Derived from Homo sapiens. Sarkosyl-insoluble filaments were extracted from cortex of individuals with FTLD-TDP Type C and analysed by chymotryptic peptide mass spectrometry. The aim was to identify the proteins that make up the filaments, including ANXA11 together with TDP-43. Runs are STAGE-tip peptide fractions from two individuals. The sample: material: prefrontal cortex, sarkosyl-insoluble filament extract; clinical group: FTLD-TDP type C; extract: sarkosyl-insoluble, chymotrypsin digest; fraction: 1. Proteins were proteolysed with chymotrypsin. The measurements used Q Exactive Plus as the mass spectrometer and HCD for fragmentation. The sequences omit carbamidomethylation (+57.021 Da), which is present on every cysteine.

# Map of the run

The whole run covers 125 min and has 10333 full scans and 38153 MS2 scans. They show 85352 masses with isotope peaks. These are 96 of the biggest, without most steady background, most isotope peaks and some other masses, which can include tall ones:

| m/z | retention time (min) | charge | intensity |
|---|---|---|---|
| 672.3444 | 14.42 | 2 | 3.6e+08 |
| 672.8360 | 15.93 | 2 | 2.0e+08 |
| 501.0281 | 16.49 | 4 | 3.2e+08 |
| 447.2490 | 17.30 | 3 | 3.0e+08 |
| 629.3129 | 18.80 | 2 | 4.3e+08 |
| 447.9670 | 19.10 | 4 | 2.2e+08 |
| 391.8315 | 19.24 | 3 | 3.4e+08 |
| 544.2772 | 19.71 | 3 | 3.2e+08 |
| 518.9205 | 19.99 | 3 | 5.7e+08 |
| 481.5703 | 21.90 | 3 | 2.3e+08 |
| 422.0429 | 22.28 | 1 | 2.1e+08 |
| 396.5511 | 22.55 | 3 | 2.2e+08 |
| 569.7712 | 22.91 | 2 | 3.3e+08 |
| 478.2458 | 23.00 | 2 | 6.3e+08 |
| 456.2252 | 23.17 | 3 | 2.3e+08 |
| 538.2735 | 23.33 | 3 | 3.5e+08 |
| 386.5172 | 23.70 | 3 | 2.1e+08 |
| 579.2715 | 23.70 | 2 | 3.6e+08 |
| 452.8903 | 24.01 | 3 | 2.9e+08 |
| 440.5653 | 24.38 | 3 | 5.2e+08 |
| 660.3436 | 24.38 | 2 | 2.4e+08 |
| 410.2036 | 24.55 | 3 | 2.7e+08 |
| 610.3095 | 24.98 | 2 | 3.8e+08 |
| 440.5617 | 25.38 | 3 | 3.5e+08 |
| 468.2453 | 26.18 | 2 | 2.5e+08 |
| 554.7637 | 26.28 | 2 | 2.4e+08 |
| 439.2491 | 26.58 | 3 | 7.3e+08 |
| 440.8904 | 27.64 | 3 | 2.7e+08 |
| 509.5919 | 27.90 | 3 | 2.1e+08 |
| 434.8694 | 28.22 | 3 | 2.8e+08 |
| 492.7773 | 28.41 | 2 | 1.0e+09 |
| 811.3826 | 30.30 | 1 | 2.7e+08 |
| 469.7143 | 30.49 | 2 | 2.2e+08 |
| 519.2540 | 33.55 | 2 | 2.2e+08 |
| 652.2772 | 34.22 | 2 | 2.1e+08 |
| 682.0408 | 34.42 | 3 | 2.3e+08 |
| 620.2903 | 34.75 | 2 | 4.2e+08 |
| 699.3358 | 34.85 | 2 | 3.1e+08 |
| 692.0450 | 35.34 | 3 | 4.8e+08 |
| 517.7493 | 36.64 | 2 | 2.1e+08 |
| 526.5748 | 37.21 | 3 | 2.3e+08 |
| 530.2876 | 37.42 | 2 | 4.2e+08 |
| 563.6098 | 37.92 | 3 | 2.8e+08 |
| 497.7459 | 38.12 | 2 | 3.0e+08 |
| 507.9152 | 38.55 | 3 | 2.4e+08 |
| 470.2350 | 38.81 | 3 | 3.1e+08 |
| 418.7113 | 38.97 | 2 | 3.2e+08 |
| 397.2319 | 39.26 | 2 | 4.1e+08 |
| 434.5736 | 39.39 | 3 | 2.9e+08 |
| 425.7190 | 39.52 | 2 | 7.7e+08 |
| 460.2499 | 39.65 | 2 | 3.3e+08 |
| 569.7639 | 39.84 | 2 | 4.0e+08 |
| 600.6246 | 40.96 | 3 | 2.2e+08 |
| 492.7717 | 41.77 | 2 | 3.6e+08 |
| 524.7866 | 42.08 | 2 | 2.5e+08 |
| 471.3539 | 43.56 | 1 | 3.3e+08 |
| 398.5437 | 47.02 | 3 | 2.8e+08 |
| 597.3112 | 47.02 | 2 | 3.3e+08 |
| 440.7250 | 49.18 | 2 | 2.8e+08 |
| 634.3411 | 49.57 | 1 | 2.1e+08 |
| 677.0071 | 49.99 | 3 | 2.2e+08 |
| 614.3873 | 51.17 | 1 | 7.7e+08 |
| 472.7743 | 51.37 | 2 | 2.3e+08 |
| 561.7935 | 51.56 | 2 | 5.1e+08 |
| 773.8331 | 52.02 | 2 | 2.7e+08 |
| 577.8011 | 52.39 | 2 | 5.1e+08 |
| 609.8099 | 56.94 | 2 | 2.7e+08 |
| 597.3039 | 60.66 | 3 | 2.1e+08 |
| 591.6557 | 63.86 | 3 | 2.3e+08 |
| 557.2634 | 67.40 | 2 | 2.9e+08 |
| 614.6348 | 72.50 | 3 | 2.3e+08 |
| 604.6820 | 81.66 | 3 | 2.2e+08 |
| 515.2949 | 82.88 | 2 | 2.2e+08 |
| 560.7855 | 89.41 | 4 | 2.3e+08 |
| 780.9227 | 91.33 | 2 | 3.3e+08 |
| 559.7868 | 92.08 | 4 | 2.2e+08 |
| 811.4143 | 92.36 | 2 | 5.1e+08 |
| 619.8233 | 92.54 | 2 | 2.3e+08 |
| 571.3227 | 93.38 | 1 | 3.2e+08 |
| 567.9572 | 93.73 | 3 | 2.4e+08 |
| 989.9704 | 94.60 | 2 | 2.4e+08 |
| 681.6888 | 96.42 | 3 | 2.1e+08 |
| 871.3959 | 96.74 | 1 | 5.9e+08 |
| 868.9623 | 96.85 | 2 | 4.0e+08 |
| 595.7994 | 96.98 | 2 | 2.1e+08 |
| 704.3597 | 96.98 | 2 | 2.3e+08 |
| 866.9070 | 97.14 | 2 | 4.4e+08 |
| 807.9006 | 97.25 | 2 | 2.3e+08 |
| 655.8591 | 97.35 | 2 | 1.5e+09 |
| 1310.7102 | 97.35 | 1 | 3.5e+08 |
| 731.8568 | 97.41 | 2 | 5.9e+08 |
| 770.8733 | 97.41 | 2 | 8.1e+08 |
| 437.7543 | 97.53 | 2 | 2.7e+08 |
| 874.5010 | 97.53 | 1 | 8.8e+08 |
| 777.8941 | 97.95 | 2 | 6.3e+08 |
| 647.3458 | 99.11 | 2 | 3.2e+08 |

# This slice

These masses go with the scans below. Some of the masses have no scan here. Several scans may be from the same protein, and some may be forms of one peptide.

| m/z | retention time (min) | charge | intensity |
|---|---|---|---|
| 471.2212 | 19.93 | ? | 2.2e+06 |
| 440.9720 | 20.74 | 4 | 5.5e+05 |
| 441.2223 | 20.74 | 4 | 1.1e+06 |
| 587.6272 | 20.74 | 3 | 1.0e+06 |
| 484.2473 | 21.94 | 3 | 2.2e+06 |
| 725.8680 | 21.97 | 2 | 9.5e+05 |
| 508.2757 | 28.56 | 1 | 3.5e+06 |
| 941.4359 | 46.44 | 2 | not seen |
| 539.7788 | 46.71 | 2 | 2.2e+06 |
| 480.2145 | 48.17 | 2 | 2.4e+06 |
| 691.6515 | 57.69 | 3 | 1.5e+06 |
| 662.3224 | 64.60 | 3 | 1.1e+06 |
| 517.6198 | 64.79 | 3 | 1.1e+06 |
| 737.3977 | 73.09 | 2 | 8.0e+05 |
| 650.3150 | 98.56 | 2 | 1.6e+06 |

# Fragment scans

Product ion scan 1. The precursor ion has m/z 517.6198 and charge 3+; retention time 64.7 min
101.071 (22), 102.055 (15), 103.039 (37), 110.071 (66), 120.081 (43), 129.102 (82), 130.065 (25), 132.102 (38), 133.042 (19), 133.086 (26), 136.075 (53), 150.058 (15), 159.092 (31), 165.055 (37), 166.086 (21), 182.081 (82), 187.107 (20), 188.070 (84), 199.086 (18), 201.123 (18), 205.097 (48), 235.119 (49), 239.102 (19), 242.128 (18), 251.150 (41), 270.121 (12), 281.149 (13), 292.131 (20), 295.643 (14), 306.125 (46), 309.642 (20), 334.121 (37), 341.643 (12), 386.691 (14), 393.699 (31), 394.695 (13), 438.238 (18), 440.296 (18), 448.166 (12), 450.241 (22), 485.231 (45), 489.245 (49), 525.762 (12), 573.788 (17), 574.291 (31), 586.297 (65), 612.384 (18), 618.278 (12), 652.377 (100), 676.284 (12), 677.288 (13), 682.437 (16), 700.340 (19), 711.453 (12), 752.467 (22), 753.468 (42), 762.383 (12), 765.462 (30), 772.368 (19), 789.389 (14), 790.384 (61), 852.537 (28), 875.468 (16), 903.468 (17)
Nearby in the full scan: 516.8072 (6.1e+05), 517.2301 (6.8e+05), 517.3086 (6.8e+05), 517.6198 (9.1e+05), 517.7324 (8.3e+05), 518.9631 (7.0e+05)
Assignment: RIGIPDLHQTKCL (confidence 90%)
Source protein: SH3 and multiple ankyrin repeat domains protein 1 (SHANK1, Q9Y566)
Ions assigned: {"y1": 132.102, "y2": 292.131, "y6++": 393.699, "y7++": 450.241, "b4": 440.296, "b6": 652.377, "b7": 765.462, "Q immonium": 101.071, "H immonium": 110.071, "C(cam) immonium": 133.042}

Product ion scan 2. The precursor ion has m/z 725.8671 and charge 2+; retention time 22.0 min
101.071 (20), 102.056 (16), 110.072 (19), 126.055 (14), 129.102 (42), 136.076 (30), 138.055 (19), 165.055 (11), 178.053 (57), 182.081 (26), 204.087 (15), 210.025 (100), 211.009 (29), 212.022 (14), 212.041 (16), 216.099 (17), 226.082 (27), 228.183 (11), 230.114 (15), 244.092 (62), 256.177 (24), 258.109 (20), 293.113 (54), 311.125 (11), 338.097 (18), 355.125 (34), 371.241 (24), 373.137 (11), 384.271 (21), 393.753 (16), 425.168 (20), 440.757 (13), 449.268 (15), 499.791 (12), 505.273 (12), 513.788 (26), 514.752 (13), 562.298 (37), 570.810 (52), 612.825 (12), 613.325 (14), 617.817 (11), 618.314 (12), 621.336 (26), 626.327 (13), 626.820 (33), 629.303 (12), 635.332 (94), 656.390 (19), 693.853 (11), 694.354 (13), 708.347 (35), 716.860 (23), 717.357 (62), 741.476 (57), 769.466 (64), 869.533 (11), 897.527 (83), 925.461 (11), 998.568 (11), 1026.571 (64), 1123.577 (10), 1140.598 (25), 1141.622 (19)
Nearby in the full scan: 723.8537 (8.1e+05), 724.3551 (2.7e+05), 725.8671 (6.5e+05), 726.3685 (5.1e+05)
Assignment: RVKGTNIQENEY (confidence 99%)
Source protein: Protein pelota homolog (PELO, Q9BRX2)
Ions assigned: {"y1": 182.081, "y2": 311.125, "y3": 425.168, "b2": 256.177, "b3": 384.271, "b6": 656.390, "b7": 769.466, "b8": 897.527, "b8++": 449.268, "b9": 1026.571, "b9++": 513.788, "b10++": 570.810, "b11++": 635.332, "y2-H2O": 293.113, "b8-NH3++": 440.757, "b9-NH3++": 505.273, "b10-NH3": 1123.577, "b10-NH3++": 562.298, "b11-H2O++": 626.327, "b11-NH3++": 626.820, "a2": 228.183, "a7": 741.476, "a8": 869.533, "parent-H2O++": 716.860, "parent-NH3++": 717.357, "TN internal": 216.099, "EN-H2O internal": 226.082, "QE-CO internal": 230.114, "EN internal": 244.092, "QE internal": 258.109, "ENE-H2O internal": 355.125, "ENE internal": 373.137, "Q immonium": 101.071, "E immonium": 102.056, "Y immonium": 136.076}

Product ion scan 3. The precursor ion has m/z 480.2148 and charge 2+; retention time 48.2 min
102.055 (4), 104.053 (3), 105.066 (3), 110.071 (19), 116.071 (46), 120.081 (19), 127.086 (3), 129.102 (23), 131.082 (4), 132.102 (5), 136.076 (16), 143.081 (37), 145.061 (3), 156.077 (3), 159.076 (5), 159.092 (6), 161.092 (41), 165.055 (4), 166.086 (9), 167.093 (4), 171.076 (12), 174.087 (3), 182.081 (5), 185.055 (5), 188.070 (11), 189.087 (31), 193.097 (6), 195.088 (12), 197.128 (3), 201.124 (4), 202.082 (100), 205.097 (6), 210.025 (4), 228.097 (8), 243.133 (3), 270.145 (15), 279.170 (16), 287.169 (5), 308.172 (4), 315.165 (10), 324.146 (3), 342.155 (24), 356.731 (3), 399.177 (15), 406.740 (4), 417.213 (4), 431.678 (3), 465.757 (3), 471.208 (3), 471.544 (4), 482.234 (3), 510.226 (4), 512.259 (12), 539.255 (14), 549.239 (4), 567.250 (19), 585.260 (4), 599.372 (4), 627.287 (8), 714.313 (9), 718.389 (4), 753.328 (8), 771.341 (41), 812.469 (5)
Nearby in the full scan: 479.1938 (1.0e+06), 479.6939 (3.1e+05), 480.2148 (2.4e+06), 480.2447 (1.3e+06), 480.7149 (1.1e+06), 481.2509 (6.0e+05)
Assignment: STGSDLGHW (confidence 99%)
Source protein: Mitochondrial outer membrane protein SLC25A46 (SLC25A46, Q96AG3)
Ions assigned: {"y1": 205.097, "y2": 342.155, "y3": 399.177, "y4": 512.259, "y5": 627.287, "y6": 714.313, "y7": 771.341, "b2": 189.087, "y2-H2O": 324.146, "y7-H2O": 753.328, "b2-H2O": 171.076, "b3-H2O": 228.097, "a2": 161.092, "parent-H2O++": 471.208, "LGH internal": 308.172, "H immonium": 110.071, "W immonium": 159.092}

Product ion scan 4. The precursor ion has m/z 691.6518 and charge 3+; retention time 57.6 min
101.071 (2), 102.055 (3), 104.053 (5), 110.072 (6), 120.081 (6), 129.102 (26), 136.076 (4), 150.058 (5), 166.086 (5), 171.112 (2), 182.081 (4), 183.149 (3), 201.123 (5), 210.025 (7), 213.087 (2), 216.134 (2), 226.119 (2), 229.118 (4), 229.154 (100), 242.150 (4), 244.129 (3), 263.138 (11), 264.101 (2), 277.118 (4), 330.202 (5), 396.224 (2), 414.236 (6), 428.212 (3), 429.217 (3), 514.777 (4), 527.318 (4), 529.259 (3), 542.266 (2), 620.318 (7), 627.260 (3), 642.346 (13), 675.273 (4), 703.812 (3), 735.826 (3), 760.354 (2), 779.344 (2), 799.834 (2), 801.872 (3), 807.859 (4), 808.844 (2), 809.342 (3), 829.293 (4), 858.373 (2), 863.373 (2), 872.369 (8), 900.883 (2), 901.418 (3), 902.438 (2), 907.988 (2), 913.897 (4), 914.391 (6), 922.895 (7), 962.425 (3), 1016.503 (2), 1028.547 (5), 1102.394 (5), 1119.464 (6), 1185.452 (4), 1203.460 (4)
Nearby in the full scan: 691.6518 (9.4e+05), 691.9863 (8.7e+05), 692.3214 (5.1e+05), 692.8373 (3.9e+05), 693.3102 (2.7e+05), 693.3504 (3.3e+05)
Assignment: LDKGLDPNYHDSDSGETPL (confidence 99%)
Source protein: SH3 and multiple ankyrin repeat domains protein 1 (SHANK1, Q9Y566)
Ions assigned: {"y2": 229.154, "y3": 330.202, "b2": 229.118, "b4": 414.236, "b5": 527.318, "b6": 642.346, "b9": 1016.503, "b13++": 735.826, "b14++": 779.344, "b15++": 807.859, "b16++": 872.369, "b17++": 922.895, "b4-H2O": 396.224, "b16-H2O++": 863.373, "b17-H2O++": 913.897, "b17-NH3++": 914.391, "b18-H2O++": 962.425, "a2": 201.123, "GL internal": 171.112, "DP internal": 213.087, "DK-CO internal": 216.134, "DK internal": 244.129, "E immonium": 102.055, "H immonium": 110.072, "Y immonium": 136.076}

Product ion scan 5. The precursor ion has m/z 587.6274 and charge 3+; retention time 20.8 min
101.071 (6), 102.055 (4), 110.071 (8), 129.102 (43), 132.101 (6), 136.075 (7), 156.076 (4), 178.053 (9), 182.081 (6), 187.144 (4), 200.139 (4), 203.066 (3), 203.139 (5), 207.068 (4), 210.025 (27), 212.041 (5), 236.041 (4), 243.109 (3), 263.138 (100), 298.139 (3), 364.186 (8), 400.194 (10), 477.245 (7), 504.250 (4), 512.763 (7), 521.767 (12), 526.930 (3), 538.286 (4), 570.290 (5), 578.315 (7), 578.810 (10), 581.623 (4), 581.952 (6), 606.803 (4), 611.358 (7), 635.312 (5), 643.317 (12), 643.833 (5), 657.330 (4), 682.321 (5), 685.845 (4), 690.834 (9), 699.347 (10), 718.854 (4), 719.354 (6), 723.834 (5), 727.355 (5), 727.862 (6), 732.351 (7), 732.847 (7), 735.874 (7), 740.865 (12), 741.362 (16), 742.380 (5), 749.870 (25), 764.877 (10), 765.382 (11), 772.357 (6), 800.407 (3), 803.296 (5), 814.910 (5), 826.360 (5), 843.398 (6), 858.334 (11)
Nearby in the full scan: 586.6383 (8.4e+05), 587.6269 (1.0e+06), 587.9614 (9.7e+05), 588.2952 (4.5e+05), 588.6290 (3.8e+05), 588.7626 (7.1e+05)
Assignment: RGADKDVKNNNGQTPF (confidence 90%)
Source protein: SH3 and multiple ankyrin repeat domains protein 1 (SHANK1, Q9Y566)
Ions assigned: {"y2": 263.138, "y3": 364.186, "b4": 400.194, "b6": 643.317, "b7": 742.380, "b11++": 606.803, "b12++": 635.312, "b13++": 699.347, "b14++": 749.870, "b13-NH3++": 690.834, "b14-H2O++": 740.865, "b14-NH3++": 741.362, "parent-H2O+++": 581.623, "parent-NH3+++": 581.952, "Q immonium": 101.071}

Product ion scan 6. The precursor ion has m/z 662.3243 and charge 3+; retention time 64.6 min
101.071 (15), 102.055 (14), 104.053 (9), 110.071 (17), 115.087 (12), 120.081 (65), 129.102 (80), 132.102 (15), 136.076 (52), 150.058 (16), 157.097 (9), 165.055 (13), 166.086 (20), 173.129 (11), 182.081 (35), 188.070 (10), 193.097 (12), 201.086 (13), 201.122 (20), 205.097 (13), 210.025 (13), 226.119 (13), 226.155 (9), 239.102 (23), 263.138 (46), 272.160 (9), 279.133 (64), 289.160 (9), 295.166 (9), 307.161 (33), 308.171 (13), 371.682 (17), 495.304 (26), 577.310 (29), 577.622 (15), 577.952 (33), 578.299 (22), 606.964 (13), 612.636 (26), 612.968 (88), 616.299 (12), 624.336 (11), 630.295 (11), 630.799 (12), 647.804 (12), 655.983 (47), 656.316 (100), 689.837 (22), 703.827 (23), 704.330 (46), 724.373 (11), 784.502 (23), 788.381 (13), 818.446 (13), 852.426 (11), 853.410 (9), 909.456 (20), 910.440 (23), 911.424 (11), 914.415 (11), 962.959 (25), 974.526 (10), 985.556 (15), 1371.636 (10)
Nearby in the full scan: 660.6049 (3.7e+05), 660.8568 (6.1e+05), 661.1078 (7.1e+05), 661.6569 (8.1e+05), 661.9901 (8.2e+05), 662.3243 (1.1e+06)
Assignment: RGGARDEQGFGGAFPARSF at M+2 (confidence 90%)
Source protein: Mitochondrial outer membrane protein SLC25A46 (SLC25A46, Q96AG3)
Ions assigned: {"y1": 166.086, "y5": 577.310, "y5++": 289.160, "y6": 724.373, "y8": 852.426, "y9": 909.456, "b6++": 307.161, "b7++": 371.682, "b13++": 630.295, "b14++": 703.827, "parent-NH3+++": 655.983, "Q immonium": 101.071, "E immonium": 102.055, "F immonium": 120.081, "b13++ isotope": 630.799, "parent-NH3+++ isotope": 656.316, "b14++ isotope": 704.330}

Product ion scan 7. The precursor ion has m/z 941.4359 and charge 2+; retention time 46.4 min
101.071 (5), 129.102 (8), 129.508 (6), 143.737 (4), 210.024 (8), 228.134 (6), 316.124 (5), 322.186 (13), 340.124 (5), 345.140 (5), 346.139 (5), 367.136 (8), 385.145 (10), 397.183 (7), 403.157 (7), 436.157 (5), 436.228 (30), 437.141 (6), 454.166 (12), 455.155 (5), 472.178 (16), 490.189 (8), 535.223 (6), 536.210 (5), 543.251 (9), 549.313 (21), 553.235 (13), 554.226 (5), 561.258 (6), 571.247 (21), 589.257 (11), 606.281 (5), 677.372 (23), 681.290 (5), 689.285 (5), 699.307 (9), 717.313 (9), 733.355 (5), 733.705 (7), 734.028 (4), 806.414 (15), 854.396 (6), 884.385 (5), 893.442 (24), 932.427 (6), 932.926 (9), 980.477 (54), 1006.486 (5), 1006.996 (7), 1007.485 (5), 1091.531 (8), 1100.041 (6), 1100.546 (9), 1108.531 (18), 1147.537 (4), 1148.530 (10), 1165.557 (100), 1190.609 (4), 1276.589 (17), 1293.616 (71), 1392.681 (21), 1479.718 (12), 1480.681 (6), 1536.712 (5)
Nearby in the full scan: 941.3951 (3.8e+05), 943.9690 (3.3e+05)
Assignment: SSGGGGSVQGQSSEQLNRF (confidence 99%)
Source protein: Mitochondrial outer membrane protein SLC25A46 (SLC25A46, Q96AG3)
Ions assigned: {"y2": 322.186, "y3": 436.228, "y4": 549.313, "y5": 677.372, "y6": 806.414, "y7": 893.442, "y8": 980.477, "y9": 1108.531, "y10": 1165.557, "y11": 1293.616, "y12": 1392.681, "y13": 1479.718, "y17++": 854.396, "b5": 346.139, "b6": 403.157, "b7": 490.189, "b8": 589.257, "b9": 717.313, "y10-H2O": 1147.537, "y10-NH3": 1148.530, "y11-NH3": 1276.589, "b6-H2O": 385.145, "b7-H2O": 472.178, "b8-H2O": 571.247, "b9-H2O": 699.307, "b11-H2O": 884.385, "a8": 561.258, "parent-H2O++": 932.427, "parent-NH3++": 932.926, "VQ internal": 228.134, "SEQ internal": 345.140, "Q immonium": 101.071}

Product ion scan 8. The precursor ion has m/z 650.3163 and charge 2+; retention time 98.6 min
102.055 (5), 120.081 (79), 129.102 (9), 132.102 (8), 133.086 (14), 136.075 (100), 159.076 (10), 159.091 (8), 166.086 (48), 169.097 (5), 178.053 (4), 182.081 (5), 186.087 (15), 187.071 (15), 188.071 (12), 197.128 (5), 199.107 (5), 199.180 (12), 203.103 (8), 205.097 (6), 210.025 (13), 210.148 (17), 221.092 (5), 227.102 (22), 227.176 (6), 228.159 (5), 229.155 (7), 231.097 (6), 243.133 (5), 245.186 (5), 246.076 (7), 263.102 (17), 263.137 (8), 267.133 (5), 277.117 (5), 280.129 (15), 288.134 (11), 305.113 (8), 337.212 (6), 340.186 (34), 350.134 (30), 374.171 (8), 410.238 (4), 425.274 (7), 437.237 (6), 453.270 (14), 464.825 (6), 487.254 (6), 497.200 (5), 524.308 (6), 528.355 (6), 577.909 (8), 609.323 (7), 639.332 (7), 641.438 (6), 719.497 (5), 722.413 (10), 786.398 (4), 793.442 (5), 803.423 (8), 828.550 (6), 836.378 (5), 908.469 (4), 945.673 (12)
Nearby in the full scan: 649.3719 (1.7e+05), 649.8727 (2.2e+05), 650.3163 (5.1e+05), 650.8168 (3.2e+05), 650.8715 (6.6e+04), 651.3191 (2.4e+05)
Assignment: DAYFPELIANF (confidence 99%)
Source protein: Mitochondrial outer membrane protein SLC25A46 (SLC25A46, Q96AG3)
Ions assigned: {"y1": 166.086, "y2": 280.129, "y7": 803.423, "b2": 187.071, "b3": 350.134, "b4": 497.200, "b7": 836.378, "y2-NH3": 263.102, "y7-NH3": 786.398, "a2": 159.076, "AN internal": 186.087, "PE-CO internal": 199.107, "LI-CO internal": 199.180, "PE internal": 227.102, "LI internal": 227.176, "EL internal": 243.133, "PEL internal": 340.186, "FPE internal": 374.171, "PELI internal": 453.270, "FPEL internal": 487.254, "PELIA internal": 524.308, "E immonium": 102.055, "F immonium": 120.081, "Y immonium": 136.075}

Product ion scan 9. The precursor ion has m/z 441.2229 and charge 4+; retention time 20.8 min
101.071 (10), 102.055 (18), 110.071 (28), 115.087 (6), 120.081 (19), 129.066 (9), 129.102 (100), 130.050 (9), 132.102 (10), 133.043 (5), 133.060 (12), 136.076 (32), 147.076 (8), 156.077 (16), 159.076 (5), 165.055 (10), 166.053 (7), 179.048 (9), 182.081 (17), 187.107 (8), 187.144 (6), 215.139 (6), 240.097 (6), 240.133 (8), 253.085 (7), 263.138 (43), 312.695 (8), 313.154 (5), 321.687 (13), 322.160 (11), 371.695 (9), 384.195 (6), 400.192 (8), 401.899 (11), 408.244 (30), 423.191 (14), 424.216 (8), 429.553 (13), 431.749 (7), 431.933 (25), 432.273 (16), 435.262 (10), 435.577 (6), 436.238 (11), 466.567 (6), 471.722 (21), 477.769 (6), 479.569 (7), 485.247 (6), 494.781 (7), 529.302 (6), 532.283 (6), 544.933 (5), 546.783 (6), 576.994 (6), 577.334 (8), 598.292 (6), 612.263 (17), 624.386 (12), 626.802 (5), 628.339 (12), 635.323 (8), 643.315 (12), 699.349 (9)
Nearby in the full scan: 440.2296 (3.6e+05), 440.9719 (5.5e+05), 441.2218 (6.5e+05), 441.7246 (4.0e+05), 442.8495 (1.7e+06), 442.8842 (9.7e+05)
Assignment: RGADKDVKNNNGQTPF at M+1 (confidence 90%)
Source protein: SH3 and multiple ankyrin repeat domains protein 1 (SHANK1, Q9Y566)
Ions assigned: {"y2": 263.138, "b4": 400.192, "b6": 643.315, "b6++": 322.160, "b7++": 371.695, "b12++": 635.323, "b13++": 699.349, "b13+++": 466.567, "b6-H2O++": 313.154, "b11-NH3++": 598.292, "b12-NH3++": 626.802, "Q immonium": 101.071, "F immonium": 120.081}

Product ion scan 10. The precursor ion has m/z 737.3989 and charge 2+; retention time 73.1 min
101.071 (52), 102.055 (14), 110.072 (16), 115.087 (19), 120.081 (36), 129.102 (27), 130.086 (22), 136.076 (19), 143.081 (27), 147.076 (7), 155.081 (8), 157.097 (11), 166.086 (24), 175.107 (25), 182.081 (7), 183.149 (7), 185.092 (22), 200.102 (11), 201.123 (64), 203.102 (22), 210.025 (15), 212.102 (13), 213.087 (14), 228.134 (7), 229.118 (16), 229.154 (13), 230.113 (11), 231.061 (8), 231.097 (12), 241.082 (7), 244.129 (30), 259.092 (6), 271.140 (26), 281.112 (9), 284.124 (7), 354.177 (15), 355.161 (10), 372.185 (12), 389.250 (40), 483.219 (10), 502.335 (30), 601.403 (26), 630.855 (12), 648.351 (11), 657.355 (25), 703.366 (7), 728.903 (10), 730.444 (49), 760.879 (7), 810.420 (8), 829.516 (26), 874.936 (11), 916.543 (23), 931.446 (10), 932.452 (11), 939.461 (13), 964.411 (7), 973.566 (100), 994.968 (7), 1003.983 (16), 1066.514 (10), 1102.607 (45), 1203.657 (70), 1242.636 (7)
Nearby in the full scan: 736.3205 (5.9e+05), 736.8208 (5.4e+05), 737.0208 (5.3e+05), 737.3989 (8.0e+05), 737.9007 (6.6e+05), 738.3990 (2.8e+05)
Assignment: AAQTEGSVEVIRTL (confidence 99%)
Source protein: SH3 and multiple ankyrin repeat domains protein 1 (SHANK1, Q9Y566)
Ions assigned: {"y3": 389.250, "y4": 502.335, "y5": 601.403, "y6": 730.444, "y7": 829.516, "y8": 916.543, "y9": 973.566, "y10": 1102.607, "y11": 1203.657, "b2": 143.081, "b3": 271.140, "b4": 372.185, "y12-H2O++": 657.355, "b4-H2O": 354.177, "b4-NH3": 355.161, "b5-H2O": 483.219, "a2": 115.087, "AQ internal": 200.102, "VE-CO internal": 201.123, "TE-CO internal": 203.102, "QT-H2O internal": 212.102, "TE-H2O internal": 213.087, "VE internal": 229.118, "QT internal": 230.113, "TE internal": 231.097, "GSV internal": 244.129, "Q immonium": 101.071, "E immonium": 102.055}

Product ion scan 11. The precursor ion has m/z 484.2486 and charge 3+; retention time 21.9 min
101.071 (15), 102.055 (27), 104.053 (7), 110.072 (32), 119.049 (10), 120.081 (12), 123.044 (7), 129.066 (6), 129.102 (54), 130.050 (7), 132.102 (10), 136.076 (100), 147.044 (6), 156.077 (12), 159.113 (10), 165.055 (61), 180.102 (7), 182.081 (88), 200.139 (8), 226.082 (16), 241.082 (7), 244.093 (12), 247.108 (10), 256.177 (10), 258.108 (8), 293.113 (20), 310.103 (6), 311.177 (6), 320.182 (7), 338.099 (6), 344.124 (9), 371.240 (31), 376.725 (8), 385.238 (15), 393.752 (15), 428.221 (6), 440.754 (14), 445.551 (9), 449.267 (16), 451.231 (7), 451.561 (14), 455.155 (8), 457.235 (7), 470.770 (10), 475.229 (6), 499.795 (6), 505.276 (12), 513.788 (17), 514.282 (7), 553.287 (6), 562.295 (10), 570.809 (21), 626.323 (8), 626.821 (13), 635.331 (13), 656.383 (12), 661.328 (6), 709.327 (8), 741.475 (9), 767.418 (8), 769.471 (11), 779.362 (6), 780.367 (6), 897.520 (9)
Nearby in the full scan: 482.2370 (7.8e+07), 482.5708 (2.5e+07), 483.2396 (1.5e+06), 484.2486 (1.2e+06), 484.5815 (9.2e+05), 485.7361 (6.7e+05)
Same neutral mass as scan 2, in a different charge state and at about the same time. The peaks in common include that scan's b6, b7, b8, b8++, b9++, b10++, b11++ and y1.
Assignment: RVKGTNIQENEY (confidence 99%)
Source protein: Protein pelota homolog (PELO, Q9BRX2)
Ions assigned: {"y1": 182.081, "b2": 256.177, "b6": 656.383, "b7": 769.471, "b7++": 385.238, "b8": 897.520, "b8++": 449.267, "b9++": 513.788, "b10++": 570.809, "b11++": 635.331, "y2-H2O": 293.113, "b2-NH3++": 120.081, "b6-NH3++": 320.182, "b7-NH3++": 376.725, "b8-NH3++": 440.754, "b9-NH3++": 505.276, "b10-NH3++": 562.295, "b11-H2O++": 626.323, "b11-NH3++": 626.821, "a7": 741.475, "EN-H2O internal": 226.082, "EN internal": 244.093, "QE internal": 258.108, "Q immonium": 101.071, "E immonium": 102.055, "Y immonium": 136.076}

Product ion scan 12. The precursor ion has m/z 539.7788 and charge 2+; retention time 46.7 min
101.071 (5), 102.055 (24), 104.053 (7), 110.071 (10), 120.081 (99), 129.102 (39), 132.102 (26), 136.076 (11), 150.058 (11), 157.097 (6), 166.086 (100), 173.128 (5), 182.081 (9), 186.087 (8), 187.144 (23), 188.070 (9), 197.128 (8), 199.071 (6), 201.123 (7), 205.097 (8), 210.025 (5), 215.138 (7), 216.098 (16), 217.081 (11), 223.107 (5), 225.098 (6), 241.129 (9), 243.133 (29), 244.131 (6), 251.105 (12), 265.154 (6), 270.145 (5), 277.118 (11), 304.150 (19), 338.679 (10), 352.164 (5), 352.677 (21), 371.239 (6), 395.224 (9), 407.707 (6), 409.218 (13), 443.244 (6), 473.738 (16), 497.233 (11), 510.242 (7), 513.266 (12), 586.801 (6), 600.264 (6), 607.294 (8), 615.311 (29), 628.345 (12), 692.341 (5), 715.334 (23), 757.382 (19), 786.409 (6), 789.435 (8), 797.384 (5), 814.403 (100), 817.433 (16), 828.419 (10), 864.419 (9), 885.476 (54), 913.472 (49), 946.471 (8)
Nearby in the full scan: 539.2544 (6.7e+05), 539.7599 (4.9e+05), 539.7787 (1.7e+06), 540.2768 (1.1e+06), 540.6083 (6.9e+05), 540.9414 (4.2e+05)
Assignment: TIRQEEGVF (confidence 99%)
Source protein: Mitochondrial outer membrane protein SLC25A46 (SLC25A46, Q96AG3)
Ions assigned: {"y1": 166.086, "y2": 265.154, "y7": 864.419, "b2": 215.138, "b3": 371.239, "b5": 628.345, "b6": 757.382, "b7": 814.403, "b7++": 407.707, "b8": 913.472, "b2-H2O": 197.128, "b7-NH3": 797.384, "a2": 187.144, "a7": 786.409, "a8": 885.476, "GV-CO internal": 129.102, "GV internal": 157.097, "Q immonium": 101.071, "E immonium": 102.055, "F immonium": 120.081}

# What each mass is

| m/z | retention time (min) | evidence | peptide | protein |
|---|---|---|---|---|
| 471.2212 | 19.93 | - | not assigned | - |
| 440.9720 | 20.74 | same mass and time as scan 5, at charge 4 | RGADKDVKNNNGQTPF | SHANK1 |
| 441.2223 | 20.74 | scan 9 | RGADKDVKNNNGQTPF at M+1 | SHANK1 |
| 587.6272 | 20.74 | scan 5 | RGADKDVKNNNGQTPF | SHANK1 |
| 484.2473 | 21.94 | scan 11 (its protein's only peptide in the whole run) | RVKGTNIQENEY | PELO (rests on one peptide) |
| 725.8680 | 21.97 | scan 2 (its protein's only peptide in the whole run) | RVKGTNIQENEY | PELO (rests on one peptide) |
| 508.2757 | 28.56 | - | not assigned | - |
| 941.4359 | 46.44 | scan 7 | SSGGGGSVQGQSSEQLNRF | SLC25A46 |
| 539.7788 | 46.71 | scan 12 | TIRQEEGVF | SLC25A46 |
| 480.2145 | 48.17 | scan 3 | STGSDLGHW | SLC25A46 |
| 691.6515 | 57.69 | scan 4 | LDKGLDPNYHDSDSGETPL | SHANK1 |
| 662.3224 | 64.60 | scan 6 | RGGARDEQGFGGAFPARSF at M+2 | SLC25A46 |
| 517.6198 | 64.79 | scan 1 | RIGIPDLHQTKCL | SHANK1 |
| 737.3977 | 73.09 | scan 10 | AAQTEGSVEVIRTL | SHANK1 |
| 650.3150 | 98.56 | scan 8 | DAYFPELIANF | SLC25A46 |

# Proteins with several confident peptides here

- Scans 1, 4, 5, 9 and 10: 4 peptides of SH3 and multiple ankyrin repeat domains protein 1 (SHANK1, Q9Y566). These scans cover residues 76-88, 199-217, 220-233 and 369-384 of its 2161 residues.
- Scans 3, 6, 7, 8 and 12: 5 peptides of Mitochondrial outer membrane protein SLC25A46 (SLC25A46, Q96AG3). These scans cover residues 15-42, 82-100, 311-321 and 375-383 of its 418 residues.